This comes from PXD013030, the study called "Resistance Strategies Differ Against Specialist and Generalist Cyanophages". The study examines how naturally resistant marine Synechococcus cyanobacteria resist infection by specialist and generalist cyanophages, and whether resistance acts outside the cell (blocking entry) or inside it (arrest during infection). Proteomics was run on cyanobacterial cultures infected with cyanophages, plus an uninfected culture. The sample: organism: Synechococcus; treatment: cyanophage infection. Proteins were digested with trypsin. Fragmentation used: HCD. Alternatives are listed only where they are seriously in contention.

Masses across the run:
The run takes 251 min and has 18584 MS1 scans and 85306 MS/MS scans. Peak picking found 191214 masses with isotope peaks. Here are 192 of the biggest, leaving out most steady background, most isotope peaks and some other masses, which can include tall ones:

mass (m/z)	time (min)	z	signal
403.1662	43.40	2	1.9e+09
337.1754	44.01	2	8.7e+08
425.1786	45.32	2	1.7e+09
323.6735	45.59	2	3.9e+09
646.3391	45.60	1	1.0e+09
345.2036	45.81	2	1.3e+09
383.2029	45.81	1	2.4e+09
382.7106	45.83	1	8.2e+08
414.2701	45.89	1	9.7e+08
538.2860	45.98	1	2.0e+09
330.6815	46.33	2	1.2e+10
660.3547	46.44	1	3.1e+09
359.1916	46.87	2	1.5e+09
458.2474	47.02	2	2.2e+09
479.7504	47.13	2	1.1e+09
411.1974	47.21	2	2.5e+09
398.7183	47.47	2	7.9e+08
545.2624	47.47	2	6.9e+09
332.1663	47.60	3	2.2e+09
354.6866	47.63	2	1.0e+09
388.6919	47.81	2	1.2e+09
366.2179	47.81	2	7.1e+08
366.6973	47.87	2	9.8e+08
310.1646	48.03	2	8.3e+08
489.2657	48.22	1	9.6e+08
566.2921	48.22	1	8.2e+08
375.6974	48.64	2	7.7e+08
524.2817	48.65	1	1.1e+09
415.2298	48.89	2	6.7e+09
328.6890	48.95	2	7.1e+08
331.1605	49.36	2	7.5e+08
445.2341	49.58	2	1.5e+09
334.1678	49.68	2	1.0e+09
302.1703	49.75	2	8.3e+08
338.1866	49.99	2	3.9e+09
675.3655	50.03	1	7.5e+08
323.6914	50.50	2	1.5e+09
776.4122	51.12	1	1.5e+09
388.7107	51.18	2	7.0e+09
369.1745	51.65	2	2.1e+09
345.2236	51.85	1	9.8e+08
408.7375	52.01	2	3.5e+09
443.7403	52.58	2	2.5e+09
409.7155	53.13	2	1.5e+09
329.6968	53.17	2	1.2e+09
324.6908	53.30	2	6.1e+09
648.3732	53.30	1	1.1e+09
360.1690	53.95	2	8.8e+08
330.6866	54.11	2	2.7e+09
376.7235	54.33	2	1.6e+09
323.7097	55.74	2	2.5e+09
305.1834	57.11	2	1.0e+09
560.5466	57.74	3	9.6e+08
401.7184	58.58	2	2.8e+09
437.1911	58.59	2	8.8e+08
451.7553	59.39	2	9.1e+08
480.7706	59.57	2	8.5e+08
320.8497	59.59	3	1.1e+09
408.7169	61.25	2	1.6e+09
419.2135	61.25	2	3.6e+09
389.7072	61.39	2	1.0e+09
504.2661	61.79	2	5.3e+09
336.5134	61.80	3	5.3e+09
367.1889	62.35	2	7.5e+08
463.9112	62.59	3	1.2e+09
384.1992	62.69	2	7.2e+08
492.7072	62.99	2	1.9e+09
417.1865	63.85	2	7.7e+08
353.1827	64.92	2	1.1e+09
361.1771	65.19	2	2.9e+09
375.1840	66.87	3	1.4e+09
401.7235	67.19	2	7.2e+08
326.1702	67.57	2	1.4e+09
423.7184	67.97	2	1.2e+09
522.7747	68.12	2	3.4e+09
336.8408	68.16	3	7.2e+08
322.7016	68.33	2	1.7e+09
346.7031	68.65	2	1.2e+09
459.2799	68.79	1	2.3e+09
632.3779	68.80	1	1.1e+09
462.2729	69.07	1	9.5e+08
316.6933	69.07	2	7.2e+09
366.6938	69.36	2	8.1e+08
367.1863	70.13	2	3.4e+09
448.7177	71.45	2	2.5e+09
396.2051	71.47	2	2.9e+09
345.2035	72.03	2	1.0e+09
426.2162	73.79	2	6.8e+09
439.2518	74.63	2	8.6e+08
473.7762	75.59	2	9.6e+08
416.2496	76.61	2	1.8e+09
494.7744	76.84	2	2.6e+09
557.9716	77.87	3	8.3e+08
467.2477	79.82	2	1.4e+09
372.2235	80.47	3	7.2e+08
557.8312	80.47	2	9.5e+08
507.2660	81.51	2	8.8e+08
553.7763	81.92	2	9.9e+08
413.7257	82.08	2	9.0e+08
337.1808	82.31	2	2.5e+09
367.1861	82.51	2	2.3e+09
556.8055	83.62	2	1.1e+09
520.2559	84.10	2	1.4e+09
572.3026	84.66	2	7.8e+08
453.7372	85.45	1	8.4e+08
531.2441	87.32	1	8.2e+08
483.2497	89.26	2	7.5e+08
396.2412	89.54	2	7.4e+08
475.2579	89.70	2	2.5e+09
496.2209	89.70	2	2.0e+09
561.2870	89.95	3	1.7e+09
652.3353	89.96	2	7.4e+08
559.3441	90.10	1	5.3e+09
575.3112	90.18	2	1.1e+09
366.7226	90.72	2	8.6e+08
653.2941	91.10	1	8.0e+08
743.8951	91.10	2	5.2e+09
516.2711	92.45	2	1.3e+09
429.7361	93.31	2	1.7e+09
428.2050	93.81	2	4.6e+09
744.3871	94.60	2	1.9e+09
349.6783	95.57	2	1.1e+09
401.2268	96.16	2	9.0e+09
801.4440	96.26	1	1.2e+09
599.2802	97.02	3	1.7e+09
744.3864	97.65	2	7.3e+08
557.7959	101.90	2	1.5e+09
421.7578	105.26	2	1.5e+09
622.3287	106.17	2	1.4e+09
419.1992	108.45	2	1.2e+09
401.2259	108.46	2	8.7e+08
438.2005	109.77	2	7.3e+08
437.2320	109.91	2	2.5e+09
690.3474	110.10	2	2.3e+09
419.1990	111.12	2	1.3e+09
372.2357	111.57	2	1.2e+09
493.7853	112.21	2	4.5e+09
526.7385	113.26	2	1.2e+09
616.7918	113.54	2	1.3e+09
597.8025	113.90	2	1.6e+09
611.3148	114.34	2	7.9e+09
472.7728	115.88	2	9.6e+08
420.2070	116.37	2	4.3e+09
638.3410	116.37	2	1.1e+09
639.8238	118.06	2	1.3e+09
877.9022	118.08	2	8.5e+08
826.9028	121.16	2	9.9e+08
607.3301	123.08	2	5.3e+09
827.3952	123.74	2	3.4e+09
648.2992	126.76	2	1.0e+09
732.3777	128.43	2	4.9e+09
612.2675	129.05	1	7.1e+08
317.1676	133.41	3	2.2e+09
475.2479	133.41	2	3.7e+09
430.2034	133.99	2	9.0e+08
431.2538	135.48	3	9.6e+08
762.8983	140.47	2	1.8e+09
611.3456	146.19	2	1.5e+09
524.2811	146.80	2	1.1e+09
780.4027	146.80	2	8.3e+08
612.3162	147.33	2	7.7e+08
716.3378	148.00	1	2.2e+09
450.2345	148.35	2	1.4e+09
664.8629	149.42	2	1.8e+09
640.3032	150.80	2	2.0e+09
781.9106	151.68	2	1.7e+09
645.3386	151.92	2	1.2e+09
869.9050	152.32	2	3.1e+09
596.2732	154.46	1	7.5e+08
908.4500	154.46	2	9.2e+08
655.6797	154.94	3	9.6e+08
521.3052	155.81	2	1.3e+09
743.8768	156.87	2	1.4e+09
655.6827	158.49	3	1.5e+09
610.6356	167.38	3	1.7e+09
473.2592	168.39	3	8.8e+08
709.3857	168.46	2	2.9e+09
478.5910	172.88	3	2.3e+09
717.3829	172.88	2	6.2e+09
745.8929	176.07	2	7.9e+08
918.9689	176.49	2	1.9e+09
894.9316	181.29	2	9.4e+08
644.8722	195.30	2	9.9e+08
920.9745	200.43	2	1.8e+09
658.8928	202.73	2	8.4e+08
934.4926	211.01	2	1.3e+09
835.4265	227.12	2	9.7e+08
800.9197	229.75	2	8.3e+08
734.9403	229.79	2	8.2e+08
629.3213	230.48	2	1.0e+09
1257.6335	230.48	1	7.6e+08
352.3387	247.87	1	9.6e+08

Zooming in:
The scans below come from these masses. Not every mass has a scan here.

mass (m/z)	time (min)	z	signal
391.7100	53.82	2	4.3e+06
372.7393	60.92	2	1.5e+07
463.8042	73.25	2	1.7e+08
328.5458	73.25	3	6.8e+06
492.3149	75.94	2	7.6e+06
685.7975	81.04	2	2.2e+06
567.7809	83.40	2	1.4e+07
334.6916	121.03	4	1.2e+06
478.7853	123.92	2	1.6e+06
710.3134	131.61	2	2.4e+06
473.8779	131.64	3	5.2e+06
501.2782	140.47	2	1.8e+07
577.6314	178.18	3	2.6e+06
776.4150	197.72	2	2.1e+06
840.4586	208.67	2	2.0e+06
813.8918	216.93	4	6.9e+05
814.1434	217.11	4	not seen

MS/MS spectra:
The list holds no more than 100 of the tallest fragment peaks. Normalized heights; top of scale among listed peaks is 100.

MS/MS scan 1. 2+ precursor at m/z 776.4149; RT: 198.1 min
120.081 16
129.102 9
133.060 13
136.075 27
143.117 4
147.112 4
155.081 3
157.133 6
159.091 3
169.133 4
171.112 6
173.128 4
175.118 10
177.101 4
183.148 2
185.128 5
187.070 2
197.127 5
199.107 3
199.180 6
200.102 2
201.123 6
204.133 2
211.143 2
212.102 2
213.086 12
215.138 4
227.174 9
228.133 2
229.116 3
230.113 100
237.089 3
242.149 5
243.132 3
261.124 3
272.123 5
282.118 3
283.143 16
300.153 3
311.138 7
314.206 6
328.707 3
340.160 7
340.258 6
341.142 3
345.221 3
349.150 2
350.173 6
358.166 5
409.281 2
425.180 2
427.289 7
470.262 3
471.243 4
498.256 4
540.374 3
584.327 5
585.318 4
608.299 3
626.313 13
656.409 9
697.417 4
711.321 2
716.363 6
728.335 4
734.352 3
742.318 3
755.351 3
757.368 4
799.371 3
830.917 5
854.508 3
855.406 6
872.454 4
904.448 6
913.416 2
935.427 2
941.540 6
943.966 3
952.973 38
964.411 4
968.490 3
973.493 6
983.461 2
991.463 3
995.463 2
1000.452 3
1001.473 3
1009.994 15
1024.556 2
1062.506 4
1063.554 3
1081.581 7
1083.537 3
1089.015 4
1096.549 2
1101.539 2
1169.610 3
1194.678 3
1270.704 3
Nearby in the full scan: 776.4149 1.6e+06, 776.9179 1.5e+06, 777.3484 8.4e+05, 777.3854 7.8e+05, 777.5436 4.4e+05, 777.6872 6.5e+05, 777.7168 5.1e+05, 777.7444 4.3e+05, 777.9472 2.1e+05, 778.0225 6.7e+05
Fragment ions:
y2: 230.113
y1: 133.060
internal-PTEGIQ: 626.313
y2-17: 213.086
b2: 227.174
b10: 1081.581
y3-18: 340.160
b3: 340.258
a2: 199.180
y8: 855.406
y3: 358.166
internal-PTEGI: 498.256
b6: 697.417
internal-LLDE: 471.243
y3-17: 341.142
internal-EGI: 300.153
b10-18: 1063.554
b11: 1194.678
b9: 1024.556
y2-18: 212.102
Best hit: LLLLDEPTEGIQPN, probability 99%

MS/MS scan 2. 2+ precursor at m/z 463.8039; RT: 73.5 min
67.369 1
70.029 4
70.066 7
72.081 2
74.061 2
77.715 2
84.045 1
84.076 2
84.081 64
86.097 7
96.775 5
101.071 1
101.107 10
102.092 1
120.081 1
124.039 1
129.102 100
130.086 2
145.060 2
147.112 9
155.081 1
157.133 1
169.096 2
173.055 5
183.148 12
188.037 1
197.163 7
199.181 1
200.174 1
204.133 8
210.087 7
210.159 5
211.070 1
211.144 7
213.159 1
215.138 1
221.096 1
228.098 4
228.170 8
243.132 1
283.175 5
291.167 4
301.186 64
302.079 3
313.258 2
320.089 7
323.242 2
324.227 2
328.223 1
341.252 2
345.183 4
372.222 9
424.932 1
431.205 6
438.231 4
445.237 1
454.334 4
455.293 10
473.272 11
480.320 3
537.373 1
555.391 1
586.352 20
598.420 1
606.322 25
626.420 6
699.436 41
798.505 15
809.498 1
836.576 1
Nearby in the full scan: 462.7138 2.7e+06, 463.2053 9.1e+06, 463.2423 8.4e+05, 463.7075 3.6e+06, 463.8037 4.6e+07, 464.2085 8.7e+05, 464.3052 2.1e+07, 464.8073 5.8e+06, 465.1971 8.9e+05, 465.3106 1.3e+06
Fragment ions:
y1-18: 129.102
imm K-17: 84.081
y3: 301.186
y7: 699.436
y6: 586.352
y8: 798.505
y5: 473.272
a1: 101.107
precursor-17^2: 455.293
y1: 147.112
y4: 372.222
b2: 228.170
y2: 204.133
imm P: 70.066
imm L/I: 86.097
b2-17: 211.144
b6: 626.420
y3-18: 283.175
b2-18: 210.159
b4: 454.334
b3: 341.252
imm V: 72.081
b3-17: 324.227
internal-AP: 169.096
b3-18: 323.242
imm T: 74.061
y1-17: 130.086
a3: 313.258
internal-VI: 213.159
a2: 200.174
internal-LT: 215.138
b5: 555.391
b5-18: 537.373
internal-ILT: 328.223
internal-PG: 155.081
Best hit: KVILTAPGK, probability 85%; else KVLITAPGK, probability 10%

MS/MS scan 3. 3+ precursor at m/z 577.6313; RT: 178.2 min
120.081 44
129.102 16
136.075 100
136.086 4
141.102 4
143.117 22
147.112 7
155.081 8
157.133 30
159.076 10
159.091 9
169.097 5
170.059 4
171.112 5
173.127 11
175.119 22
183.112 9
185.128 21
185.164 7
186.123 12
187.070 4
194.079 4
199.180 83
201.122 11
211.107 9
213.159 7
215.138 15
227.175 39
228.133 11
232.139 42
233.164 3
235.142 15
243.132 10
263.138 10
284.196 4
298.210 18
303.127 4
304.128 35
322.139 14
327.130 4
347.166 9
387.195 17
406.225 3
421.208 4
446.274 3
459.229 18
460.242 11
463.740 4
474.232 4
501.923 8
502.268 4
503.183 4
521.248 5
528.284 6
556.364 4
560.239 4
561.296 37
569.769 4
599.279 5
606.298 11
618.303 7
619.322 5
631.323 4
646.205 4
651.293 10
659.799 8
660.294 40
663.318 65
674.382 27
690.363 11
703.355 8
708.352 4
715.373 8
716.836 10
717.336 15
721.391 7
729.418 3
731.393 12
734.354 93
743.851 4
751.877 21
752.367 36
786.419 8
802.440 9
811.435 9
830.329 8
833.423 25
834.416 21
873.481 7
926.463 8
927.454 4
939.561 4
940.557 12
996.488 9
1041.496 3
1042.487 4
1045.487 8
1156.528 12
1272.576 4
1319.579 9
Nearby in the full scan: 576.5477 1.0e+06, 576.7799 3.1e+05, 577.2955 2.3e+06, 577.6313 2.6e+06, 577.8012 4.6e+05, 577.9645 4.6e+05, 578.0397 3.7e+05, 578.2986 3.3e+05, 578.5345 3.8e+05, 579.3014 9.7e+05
Fragment ions:
imm F: 120.081
y1: 175.119
y13^2: 751.877
y3: 387.195
b2: 228.133
b2-17: 211.107
y12^2: 703.355
y10^2: 618.303
y5: 599.279
Best hit: INPGLFVFDKPDPDR at M+1, probability 30%

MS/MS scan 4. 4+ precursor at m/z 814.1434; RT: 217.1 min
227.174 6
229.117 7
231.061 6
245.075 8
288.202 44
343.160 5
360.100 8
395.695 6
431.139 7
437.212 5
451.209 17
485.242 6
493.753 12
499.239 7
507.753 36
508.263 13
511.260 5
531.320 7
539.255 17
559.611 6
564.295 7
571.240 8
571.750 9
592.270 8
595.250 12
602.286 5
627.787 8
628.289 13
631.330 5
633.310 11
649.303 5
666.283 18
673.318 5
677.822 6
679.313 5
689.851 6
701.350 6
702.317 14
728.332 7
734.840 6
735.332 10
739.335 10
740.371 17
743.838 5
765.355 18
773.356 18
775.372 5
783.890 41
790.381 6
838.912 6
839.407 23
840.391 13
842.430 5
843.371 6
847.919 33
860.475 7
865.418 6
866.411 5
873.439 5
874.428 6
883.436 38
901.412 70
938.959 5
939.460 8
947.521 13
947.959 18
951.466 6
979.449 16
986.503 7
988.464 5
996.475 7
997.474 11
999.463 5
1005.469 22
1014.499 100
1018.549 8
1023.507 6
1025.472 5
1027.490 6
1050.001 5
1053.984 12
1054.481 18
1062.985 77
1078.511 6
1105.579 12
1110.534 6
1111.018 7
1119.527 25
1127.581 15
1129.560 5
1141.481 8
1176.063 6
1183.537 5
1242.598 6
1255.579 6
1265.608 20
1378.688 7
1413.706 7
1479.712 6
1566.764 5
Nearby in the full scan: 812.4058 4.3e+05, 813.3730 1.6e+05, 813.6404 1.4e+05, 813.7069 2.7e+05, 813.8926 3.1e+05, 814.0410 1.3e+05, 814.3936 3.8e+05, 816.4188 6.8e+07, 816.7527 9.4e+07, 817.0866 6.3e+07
Fragment ions:
b9: 1014.499
y19^2: 1062.985
b8: 901.412
y2: 288.202
y14^2: 783.890
y16^2: 883.436
b9^2: 507.753
y15^2: 847.919
y20^2: 1119.527
y15-17^2: 839.407
y18^2: 1005.469
y11: 1265.608
y17^2: 947.959
b7: 773.356
y19-17^2: 1054.481
b5: 539.255
b8^2: 451.209
y13^2: 740.371
b10: 1127.581
b6: 702.317
y8: 947.521
y10: 1105.579
y19-18^2: 1053.984
y11^2: 633.310
b9-17: 997.474
b13-17^2: 735.332
y17-18^2 13C: 939.460
y9: 1018.549
internal-DDE: 360.100
internal-DE: 245.075
y7: 860.475
internal-ID: 229.117
b10^2: 564.295
b9-17^2: 499.239
a9: 986.503
y20-17^2: 1111.018
internal-DDEA: 431.139
b9-18: 996.475
y4: 531.320
y12: 1378.688
y12^2: 689.851
y20-18^2: 1110.534
internal-LI: 227.174
y21^2: 1176.063
y15-18^2: 838.912
b11: 1242.598
internal-DD: 231.061
y16-18^2: 874.428
b13-18^2: 734.840
y17-18^2: 938.959
y14: 1566.764
b13^2: 743.838
b12^2: 679.313
a5: 511.260
y14-17^2: 775.372
Best hit: SNSHIYAQLIDDEAQSTLC(cam)SASTLDKDLR at M+2, probability 99%

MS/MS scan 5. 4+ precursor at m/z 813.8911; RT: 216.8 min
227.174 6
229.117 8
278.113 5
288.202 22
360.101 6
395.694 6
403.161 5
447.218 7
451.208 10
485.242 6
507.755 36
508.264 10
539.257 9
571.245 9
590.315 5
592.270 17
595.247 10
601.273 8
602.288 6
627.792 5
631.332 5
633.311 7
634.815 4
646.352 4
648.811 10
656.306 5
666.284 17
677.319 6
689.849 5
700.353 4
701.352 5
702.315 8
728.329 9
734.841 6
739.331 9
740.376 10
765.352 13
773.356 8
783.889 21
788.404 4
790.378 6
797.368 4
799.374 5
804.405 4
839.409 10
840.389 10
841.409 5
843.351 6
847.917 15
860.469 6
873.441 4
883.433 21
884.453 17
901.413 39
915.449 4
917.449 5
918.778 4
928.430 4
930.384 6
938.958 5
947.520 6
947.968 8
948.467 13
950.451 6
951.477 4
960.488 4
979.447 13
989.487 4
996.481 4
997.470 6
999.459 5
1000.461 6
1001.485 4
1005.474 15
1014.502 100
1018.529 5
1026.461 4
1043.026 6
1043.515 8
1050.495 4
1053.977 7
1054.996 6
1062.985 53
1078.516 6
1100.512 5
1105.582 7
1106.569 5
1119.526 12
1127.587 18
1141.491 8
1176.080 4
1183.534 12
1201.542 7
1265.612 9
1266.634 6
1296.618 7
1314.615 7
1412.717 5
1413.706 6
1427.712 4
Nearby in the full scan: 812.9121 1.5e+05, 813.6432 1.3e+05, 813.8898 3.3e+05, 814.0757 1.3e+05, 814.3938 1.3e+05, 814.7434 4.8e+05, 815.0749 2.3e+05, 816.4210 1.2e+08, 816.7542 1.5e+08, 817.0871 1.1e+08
Fragment ions:
b9: 1014.502
y19^2: 1062.985
b8: 901.413
b9^2: 507.755
y2: 288.202
y14^2: 783.889
y16^2: 883.433
b10: 1127.587
y18^2: 1005.474
y15^2: 847.917
y17^2 13C: 948.467
y20^2: 1119.526
y15-17^2: 839.409
b8^2: 451.208
y13^2: 740.376
y11: 1265.612
b5: 539.257
b7: 773.356
y17^2: 947.968
b6: 702.315
internal-ID: 229.117
y10: 1105.582
y11^2: 633.311
y19-18^2: 1053.977
b9-17: 997.470
y23-18^2: 1266.634
y7: 860.469
y8: 947.520
internal-LI: 227.174
internal-DDE: 360.101
b13-18^2: 734.841
y25^2: 1413.706
b26^3: 950.451
y12^2: 689.849
y17-18^2: 938.958
b17-18^2: 928.430
y5: 646.352
y21^2: 1176.080
b9-18: 996.481
Best hit: SNSHIYAQLIDDEAQSTLC(cam)SASTLDKDLR at M+1, probability 99%

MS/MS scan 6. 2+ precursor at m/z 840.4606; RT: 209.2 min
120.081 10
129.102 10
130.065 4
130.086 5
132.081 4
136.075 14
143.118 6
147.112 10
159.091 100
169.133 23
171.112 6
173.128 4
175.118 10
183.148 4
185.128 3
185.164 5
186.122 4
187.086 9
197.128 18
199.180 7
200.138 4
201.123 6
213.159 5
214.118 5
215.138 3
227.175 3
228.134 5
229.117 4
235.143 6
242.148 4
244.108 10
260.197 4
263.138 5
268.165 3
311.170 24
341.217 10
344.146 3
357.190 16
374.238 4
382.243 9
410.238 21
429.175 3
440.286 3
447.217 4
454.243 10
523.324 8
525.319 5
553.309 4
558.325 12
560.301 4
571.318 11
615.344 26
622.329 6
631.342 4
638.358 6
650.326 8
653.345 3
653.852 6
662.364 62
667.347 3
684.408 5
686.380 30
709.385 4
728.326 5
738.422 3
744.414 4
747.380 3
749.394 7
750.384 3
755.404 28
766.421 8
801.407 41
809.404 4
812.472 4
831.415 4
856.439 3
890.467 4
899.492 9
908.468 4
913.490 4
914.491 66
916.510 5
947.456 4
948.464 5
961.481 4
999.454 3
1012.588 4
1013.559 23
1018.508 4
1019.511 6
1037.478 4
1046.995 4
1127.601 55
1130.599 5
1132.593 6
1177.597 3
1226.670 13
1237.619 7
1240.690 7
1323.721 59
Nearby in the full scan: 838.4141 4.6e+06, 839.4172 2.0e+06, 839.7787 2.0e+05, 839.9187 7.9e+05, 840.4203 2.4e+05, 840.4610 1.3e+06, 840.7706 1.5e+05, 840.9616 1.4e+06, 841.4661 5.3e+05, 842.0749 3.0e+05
Fragment ions:
imm W: 159.091
y9: 914.491
y13^2: 662.364
y13: 1323.721
y11: 1127.601
y8: 801.407
y7: 686.380
y14^2: 755.404
y6: 615.344
internal-PVN: 311.170
internal-PV-28: 169.133
y10: 1013.559
internal-PVNV: 410.238
internal-PV: 197.128
b3: 357.190
y12: 1226.670
y5: 558.325
y1: 147.112
y1-18: 129.102
b4: 454.243
internal-GW: 244.108
internal-PVNVL: 523.324
b6-17: 650.326
b7: 766.421
b7-17: 749.394
b2: 171.112
y13-17^2: 653.852
internal-LD-28: 201.123
a2: 143.118
a5: 525.319
internal-VN: 214.118
y1-17: 130.086
internal-NI: 228.134
internal-VL-28: 185.164
internal-VL: 213.159
y2: 260.197
internal-LD: 229.117
internal-VN-28: 186.122
b5: 553.309
internal-NI-28: 200.138
y3: 374.238
a7: 738.422
b6: 667.347
Best hit: LGWPVNVLDAGPSNIK, probability 99%

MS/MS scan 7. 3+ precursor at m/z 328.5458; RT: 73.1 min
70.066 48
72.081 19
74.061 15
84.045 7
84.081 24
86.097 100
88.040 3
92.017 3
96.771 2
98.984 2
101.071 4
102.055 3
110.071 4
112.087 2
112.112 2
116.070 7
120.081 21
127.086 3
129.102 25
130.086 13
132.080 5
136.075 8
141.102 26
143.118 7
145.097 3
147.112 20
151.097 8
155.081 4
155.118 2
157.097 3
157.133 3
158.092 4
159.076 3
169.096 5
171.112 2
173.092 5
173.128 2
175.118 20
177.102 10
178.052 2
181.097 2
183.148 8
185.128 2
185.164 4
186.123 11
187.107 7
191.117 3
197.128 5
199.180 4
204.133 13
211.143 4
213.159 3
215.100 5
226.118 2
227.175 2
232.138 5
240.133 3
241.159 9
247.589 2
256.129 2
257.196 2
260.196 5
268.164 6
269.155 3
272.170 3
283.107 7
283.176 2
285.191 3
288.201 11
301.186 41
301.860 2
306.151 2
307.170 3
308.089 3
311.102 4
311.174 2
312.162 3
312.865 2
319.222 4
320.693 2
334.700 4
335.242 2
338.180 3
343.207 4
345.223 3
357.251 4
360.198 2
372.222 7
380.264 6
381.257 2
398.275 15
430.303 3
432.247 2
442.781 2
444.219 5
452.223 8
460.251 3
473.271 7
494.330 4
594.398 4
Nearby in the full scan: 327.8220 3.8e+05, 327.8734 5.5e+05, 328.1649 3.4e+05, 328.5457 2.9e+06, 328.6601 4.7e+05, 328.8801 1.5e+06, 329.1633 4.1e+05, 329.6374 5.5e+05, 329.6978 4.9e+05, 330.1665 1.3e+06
Relative to scan 2, the neutral mass is about 57.02 Da heavier. The peaks in common include that scan's y1, y2, y3, y4 and y5. Moved by the same mass: that scan's b2 to 285.191, b3 to 398.275.
Fragment ions:
imm L/I: 86.097
imm P: 70.066
y3: 301.186
internal-AP-28: 141.102
y1-18: 129.102
imm K-17: 84.081
y1: 147.112
imm V: 72.081
y1^2: 74.061
b3: 398.275
y1-17: 130.086
y2: 204.133
b1: 186.123
y3^2: 151.097
y2-17: 187.107
y4: 372.222
y5: 473.271
b2-17: 268.164
b3-18: 380.264
internal-AP: 169.096
internal-TA: 173.092
internal-IL-28: 199.180
internal-VI-28: 185.164
internal-PG: 155.081
b5-18: 594.398
b4-17: 494.330
internal-PG-28: 127.086
internal-TA-28: 145.097
internal-VI: 213.159
b2: 285.191
internal-APG: 226.118
a2: 257.196
y3-18: 283.176
internal-IL: 227.175
Best hit: (cam)-KVILTAPGK, probability 85%

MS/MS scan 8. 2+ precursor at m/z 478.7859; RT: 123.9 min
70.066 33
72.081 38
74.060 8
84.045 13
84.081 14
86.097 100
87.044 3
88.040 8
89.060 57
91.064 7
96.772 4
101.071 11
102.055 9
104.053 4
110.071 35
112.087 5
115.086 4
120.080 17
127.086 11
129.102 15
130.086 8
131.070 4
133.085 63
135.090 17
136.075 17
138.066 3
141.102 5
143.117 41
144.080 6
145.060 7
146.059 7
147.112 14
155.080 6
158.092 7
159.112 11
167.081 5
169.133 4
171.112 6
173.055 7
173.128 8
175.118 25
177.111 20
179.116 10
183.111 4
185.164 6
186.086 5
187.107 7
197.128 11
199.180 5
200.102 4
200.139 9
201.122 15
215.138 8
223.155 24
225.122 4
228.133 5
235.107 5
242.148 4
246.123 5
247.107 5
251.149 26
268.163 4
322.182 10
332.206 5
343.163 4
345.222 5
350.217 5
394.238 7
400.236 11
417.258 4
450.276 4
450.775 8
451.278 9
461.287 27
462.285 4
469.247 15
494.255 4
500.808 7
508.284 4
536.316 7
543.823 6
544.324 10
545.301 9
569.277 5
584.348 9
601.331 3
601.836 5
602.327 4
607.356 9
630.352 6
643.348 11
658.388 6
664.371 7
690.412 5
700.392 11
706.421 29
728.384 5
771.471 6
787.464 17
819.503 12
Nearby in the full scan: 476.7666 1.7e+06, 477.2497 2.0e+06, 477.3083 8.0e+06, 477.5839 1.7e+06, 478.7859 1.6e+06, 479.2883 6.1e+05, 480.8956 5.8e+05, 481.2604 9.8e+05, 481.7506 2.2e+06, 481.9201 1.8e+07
Fragment ions:
imm L/I: 86.097
imm V: 72.081
imm H: 110.071
y6: 706.421
b2: 251.149
y1: 175.118
a2: 223.155
imm F: 120.080
y7: 819.503
y2: 322.182
y5: 607.356
y1-17: 158.092
b5: 536.316
b3: 350.217
imm R-17: 112.087
b3-18: 332.206
y4: 508.284
Best hit: HLVVSVFR, probability 99%

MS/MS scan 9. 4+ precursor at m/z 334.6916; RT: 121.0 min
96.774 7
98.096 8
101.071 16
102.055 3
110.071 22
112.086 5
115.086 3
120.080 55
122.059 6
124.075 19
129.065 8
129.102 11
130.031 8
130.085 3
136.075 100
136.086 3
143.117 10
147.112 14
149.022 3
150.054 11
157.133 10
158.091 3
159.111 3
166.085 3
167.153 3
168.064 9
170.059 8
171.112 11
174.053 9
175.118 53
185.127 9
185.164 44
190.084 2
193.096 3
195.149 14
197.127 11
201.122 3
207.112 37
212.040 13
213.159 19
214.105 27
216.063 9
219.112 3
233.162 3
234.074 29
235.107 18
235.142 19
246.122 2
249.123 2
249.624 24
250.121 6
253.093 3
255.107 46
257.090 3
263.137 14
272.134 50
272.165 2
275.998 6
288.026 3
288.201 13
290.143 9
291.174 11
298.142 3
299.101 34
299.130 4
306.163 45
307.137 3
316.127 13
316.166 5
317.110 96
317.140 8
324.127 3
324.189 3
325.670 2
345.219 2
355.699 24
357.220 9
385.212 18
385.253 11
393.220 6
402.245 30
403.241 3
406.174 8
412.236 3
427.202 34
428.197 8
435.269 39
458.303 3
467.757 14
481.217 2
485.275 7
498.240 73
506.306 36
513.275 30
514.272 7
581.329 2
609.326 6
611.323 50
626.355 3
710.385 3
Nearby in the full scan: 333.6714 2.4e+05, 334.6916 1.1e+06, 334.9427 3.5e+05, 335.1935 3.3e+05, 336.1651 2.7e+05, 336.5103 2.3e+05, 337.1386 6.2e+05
Fragment ions:
y4: 498.240
y1: 175.118
y5: 611.323
b2: 272.134
b2-17: 255.107
y5^2: 306.163
y3: 427.202
b4: 513.275
y3^2: 214.105
y6^2: 355.699
y4^2: 249.624
imm H: 110.071
b3: 385.212
imm Q: 101.071
y8-17^2: 467.757
y2: 290.143
a3: 357.220
b5-17: 609.326
imm R-17: 112.086
y1-17: 158.091
y6: 710.385
y7^2: 412.236
internal-AHD: 324.127
b5: 626.355
y4-17: 481.217
Best hit: DRLQLVLAHDR, probability 99%

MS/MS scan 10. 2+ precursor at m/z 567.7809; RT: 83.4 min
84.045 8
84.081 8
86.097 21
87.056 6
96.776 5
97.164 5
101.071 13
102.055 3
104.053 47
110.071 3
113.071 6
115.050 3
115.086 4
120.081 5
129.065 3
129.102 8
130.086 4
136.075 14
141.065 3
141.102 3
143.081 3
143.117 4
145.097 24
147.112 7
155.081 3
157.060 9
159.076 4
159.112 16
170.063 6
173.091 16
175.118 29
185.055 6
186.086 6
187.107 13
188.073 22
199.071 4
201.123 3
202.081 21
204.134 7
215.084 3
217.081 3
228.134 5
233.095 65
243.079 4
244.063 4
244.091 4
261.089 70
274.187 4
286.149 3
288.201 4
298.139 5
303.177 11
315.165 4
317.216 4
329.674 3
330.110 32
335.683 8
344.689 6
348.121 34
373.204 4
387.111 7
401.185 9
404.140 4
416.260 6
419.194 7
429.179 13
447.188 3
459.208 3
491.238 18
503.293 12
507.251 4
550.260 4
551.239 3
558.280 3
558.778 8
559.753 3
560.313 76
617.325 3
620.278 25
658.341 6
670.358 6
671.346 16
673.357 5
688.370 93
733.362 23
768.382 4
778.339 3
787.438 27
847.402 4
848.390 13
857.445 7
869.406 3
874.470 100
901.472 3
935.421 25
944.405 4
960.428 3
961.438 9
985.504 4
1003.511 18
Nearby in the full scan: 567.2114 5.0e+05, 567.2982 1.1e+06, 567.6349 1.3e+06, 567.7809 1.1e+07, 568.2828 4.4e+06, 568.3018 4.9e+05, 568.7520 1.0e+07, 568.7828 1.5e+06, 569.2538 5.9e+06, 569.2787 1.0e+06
Fragment ions:
y8: 874.470
y6: 688.370
y5: 560.313
b2: 261.089
a2: 233.095
imm M: 104.053
b3: 348.121
b3-18: 330.110
y1: 175.118
y7: 787.438
imm L/I: 86.097
y9: 1003.511
internal-SV-28: 159.112
y6-17: 671.346
b4-18: 429.179
imm Q: 101.071
internal-SV: 187.107
y4: 503.293
y2: 303.177
imm E-18: 84.045
y6-18^2: 335.683
precursor-18^2: 558.778
a4: 419.194
y8-17: 857.445
y6-18: 670.358
y3: 416.260
internal-QG: 186.086
y6^2: 344.689
internal-VQ: 228.134
internal-SVQ: 315.165
internal-ES-18: 199.071
y9-18: 985.504
b2-18: 243.079
internal-ES: 217.081
imm E: 102.055
b4: 447.188
y2-17: 286.149
internal-SI: 201.123
Best hit: MESVQGSIQR, probability 99%

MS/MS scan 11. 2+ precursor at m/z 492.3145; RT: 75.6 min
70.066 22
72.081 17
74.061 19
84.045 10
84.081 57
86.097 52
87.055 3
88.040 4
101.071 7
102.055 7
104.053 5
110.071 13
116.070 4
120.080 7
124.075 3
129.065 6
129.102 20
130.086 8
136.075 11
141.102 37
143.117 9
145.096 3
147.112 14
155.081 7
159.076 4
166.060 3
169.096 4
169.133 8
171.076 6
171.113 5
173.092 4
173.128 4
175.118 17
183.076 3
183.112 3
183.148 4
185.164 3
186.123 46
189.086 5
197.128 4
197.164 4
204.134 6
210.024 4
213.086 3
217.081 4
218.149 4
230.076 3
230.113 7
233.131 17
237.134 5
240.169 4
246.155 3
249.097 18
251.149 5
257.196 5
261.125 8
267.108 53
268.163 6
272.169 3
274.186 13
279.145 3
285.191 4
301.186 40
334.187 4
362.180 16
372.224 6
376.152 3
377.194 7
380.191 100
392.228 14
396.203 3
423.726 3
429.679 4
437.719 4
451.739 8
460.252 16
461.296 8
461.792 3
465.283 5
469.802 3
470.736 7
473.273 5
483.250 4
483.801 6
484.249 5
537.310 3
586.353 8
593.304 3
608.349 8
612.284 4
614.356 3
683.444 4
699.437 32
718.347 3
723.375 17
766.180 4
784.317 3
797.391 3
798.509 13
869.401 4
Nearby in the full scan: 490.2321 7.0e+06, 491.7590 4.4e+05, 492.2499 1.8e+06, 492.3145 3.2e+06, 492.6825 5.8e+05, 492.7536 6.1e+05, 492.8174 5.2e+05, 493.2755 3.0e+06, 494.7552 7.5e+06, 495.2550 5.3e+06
Same neutral mass as scan 7, in a different charge state, but 2 min later. The peaks in common include that scan's b1, b2, y1, y2, y3, y4 and y5.
Fragment ions:
imm K-17: 84.081
imm L/I: 86.097
b1: 186.123
y3: 301.186
y7: 699.437
imm P: 70.066
y1-18: 129.102
imm T: 74.061
imm V: 72.081
y1: 147.112
y8: 798.509
y1-17: 130.086
y6: 586.353
y2: 204.134
y4: 372.224
b2-17: 268.163
precursor-17^2: 483.801
a2: 257.196
y5: 473.273
b6: 683.444
b2: 285.191
Best hit: (cam)-KVILTAPGK, probability 70%; else K(cam)VLITAPGK, probability 15%

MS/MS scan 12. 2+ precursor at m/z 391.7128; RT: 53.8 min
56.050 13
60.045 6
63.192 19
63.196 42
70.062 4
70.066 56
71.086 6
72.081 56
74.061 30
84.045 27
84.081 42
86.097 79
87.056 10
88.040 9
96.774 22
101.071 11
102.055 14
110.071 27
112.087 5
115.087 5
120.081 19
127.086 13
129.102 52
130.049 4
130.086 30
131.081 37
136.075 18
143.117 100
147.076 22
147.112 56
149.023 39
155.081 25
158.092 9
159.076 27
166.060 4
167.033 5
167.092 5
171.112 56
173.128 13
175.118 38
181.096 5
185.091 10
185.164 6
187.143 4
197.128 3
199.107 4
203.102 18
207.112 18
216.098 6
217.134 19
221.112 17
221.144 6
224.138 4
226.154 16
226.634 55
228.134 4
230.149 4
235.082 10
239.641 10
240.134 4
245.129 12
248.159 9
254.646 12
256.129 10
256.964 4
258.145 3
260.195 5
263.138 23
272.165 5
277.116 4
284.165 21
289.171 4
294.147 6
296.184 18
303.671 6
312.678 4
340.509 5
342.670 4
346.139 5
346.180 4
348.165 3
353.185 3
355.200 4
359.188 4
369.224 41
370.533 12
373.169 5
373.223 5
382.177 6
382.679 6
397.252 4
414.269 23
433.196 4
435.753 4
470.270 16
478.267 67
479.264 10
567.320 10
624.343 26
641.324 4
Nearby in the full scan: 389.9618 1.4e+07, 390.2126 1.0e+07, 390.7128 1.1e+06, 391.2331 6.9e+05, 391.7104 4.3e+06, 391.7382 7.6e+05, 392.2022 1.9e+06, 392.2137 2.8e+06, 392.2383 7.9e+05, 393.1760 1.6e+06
Fragment ions:
imm P: 70.066
y4-18^2: 226.634
y3: 369.224
y1: 175.118
a2: 131.081
imm T: 74.061
b2: 159.076
y6: 624.343
y5^2: 284.165
y4: 470.270
internal-GPT: 256.129
y5: 567.320
y1-17: 158.092
a1: 60.045
y6-18^2: 303.671
b3: 216.098
imm R-17: 112.087
y6^2: 312.678
Best hit: SAGPTPPR, probability 95%

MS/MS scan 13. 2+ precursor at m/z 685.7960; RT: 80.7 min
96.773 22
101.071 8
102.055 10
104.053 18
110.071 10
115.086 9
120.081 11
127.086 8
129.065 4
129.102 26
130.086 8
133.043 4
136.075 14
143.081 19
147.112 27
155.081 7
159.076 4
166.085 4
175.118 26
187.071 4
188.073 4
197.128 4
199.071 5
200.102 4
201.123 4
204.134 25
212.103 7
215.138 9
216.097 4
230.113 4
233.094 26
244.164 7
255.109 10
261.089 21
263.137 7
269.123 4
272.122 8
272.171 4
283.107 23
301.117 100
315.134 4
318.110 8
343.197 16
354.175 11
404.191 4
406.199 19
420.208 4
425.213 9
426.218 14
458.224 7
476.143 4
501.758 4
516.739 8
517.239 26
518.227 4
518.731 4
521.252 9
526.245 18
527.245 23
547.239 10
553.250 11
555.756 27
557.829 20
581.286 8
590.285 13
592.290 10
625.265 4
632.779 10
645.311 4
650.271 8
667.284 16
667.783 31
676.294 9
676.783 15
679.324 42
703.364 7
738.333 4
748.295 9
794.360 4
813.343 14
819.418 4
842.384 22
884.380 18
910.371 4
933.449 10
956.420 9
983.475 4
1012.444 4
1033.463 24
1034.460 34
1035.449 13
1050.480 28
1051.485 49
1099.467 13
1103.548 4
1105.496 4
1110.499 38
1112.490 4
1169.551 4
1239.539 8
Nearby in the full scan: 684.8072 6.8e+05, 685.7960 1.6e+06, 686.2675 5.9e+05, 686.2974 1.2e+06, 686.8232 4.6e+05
Fragment ions:
y7: 679.324
y11: 1110.499
y11^2: 555.756
y1: 147.112
a2: 233.094
y1-18: 129.102
y2: 204.134
y10^2: 527.245
y8: 842.384
b2: 261.089
imm M: 104.053
precursor-18^2: 676.783
imm Y: 136.075
y6: 592.290
imm E: 102.055
y11-17^2: 547.239
y5: 521.252
y9: 956.420
b3: 318.110
y1-17: 130.086
y12: 1239.539
y10-17^2: 518.731
y4: 420.208
internal-GPN: 269.123
Best hit: MEGPNYSATSEGK, probability 99%

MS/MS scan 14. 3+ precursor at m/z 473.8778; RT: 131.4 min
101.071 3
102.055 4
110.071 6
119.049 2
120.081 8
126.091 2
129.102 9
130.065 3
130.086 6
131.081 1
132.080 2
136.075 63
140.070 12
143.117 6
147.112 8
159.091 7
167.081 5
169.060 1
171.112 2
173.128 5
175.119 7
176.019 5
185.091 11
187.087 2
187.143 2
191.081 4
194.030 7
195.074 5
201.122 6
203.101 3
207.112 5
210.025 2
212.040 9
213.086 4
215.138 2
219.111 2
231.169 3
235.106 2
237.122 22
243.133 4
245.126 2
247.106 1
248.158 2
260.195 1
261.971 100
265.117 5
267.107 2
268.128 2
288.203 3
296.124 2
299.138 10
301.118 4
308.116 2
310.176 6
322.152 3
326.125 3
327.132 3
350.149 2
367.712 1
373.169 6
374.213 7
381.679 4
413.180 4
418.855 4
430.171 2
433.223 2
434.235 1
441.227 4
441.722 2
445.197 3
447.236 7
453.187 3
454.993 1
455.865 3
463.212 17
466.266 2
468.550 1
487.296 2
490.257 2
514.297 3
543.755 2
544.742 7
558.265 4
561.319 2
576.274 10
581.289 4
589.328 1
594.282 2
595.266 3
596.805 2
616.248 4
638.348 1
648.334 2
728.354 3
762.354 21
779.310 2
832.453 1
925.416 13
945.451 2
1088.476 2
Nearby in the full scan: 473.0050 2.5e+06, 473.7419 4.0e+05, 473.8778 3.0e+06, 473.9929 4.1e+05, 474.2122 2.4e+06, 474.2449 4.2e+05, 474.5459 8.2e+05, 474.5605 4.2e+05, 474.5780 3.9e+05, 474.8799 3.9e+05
Fragment ions:
imm Y: 136.075
y5: 762.354
y6^2: 463.212
y6: 925.416
y4: 576.274
y1-18: 129.102
y1: 147.112
y7^2: 544.742
y3: 447.236
imm W: 159.091
y1-17: 130.086
imm H: 110.071
y2: 310.176
y5-17^2: 373.169
a1: 102.055
b2-18: 213.086
y5^2: 381.679
internal-YWEH: 616.248
y4-18: 558.265
y8^2: 595.266
a2: 203.101
internal-WEH: 453.187
internal-EHY: 430.171
y7: 1088.476
Best hit: ETTYYWEHYK, probability 99%

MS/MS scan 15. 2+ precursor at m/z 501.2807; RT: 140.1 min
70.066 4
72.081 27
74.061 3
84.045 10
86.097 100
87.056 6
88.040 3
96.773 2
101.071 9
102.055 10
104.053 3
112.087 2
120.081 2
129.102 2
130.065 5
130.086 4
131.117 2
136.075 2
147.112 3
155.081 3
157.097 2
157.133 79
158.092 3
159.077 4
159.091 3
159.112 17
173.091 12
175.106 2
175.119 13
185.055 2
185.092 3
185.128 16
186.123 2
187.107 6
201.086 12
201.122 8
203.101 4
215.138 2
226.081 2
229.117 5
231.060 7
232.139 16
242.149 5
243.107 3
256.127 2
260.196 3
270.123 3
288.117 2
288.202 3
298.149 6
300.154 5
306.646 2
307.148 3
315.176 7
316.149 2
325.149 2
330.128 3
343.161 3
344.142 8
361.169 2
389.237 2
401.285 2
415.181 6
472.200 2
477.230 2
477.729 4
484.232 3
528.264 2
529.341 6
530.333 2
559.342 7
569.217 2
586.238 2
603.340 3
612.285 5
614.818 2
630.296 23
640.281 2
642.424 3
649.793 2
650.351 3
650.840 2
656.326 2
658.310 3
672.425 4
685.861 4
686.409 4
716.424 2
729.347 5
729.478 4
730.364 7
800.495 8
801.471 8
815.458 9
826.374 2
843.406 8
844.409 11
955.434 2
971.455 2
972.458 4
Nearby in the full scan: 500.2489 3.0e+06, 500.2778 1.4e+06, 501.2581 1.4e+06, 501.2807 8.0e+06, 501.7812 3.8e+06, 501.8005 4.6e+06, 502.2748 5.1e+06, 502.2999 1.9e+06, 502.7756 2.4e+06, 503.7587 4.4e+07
Fragment ions:
imm L/I: 86.097
imm V: 72.081
a2: 159.112
y1: 175.119
imm E-18: 84.045
imm E: 102.055
y7: 815.458
b2: 187.107
internal-EGVE: 415.181
y6: 686.409
y1-17: 158.092
y2: 288.202
y4: 530.333
imm R-17: 112.087
b3: 316.149
y3: 401.285
Best hit: SVEGVELLR, probability 90%

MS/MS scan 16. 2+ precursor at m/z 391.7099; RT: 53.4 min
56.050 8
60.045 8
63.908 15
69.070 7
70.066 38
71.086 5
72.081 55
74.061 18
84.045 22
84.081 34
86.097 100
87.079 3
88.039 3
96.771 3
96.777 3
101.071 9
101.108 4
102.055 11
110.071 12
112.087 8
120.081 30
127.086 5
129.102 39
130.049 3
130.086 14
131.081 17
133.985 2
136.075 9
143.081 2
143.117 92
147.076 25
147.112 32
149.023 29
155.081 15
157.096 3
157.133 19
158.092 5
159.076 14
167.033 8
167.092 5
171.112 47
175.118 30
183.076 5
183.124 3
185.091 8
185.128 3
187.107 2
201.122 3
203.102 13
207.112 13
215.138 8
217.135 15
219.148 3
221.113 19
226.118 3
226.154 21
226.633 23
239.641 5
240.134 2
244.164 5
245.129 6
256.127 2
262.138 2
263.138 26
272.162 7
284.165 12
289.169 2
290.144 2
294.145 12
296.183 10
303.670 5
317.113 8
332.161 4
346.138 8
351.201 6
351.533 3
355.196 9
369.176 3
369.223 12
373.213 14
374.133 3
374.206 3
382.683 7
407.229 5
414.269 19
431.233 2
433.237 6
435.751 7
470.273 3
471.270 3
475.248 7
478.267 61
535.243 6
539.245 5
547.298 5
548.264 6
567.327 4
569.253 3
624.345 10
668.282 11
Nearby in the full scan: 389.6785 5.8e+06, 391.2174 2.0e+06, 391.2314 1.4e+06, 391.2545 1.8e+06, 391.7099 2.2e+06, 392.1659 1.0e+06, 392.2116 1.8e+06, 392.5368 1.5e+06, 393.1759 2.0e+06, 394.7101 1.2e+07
The same precursor as scan 12 and at about the same time. Recurring here: scan 12's b2, y1, y3, y4, y5, y5^2 and y6.
Fragment ions:
imm P: 70.066
y1: 175.118
y4-18^2: 226.633
imm T: 74.061
a2: 131.081
b2: 159.076
y3: 369.223
y5^2: 284.165
y6: 624.345
a1: 60.045
imm R-17: 112.087
y6-18^2: 303.670
y1-17: 158.092
y5: 567.327
y4: 470.273
Best hit: SAGPTPPR, probability 70%

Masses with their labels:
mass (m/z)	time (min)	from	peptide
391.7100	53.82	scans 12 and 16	SAGPTPPR
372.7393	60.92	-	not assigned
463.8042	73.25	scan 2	KVILTAPGK
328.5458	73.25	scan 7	(cam)-KVILTAPGK
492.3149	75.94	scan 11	(cam)-KVILTAPGK (site uncertain)
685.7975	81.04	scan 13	MEGPNYSATSEGK
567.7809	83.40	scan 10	MESVQGSIQR
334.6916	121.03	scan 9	DRLQLVLAHDR
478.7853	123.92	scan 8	HLVVSVFR
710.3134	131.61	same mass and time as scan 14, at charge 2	ETTYYWEHYK
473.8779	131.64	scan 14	ETTYYWEHYK
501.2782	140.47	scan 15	SVEGVELLR
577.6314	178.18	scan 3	INPGLFVFDKPDPDR at M+1 (only a guess)
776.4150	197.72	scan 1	LLLLDEPTEGIQPN
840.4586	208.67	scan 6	LGWPVNVLDAGPSNIK
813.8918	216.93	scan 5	SNSHIYAQLIDDEAQSTLC(cam)SASTLDKDLR at M+1
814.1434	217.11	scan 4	SNSHIYAQLIDDEAQSTLC(cam)SASTLDKDLR at M+2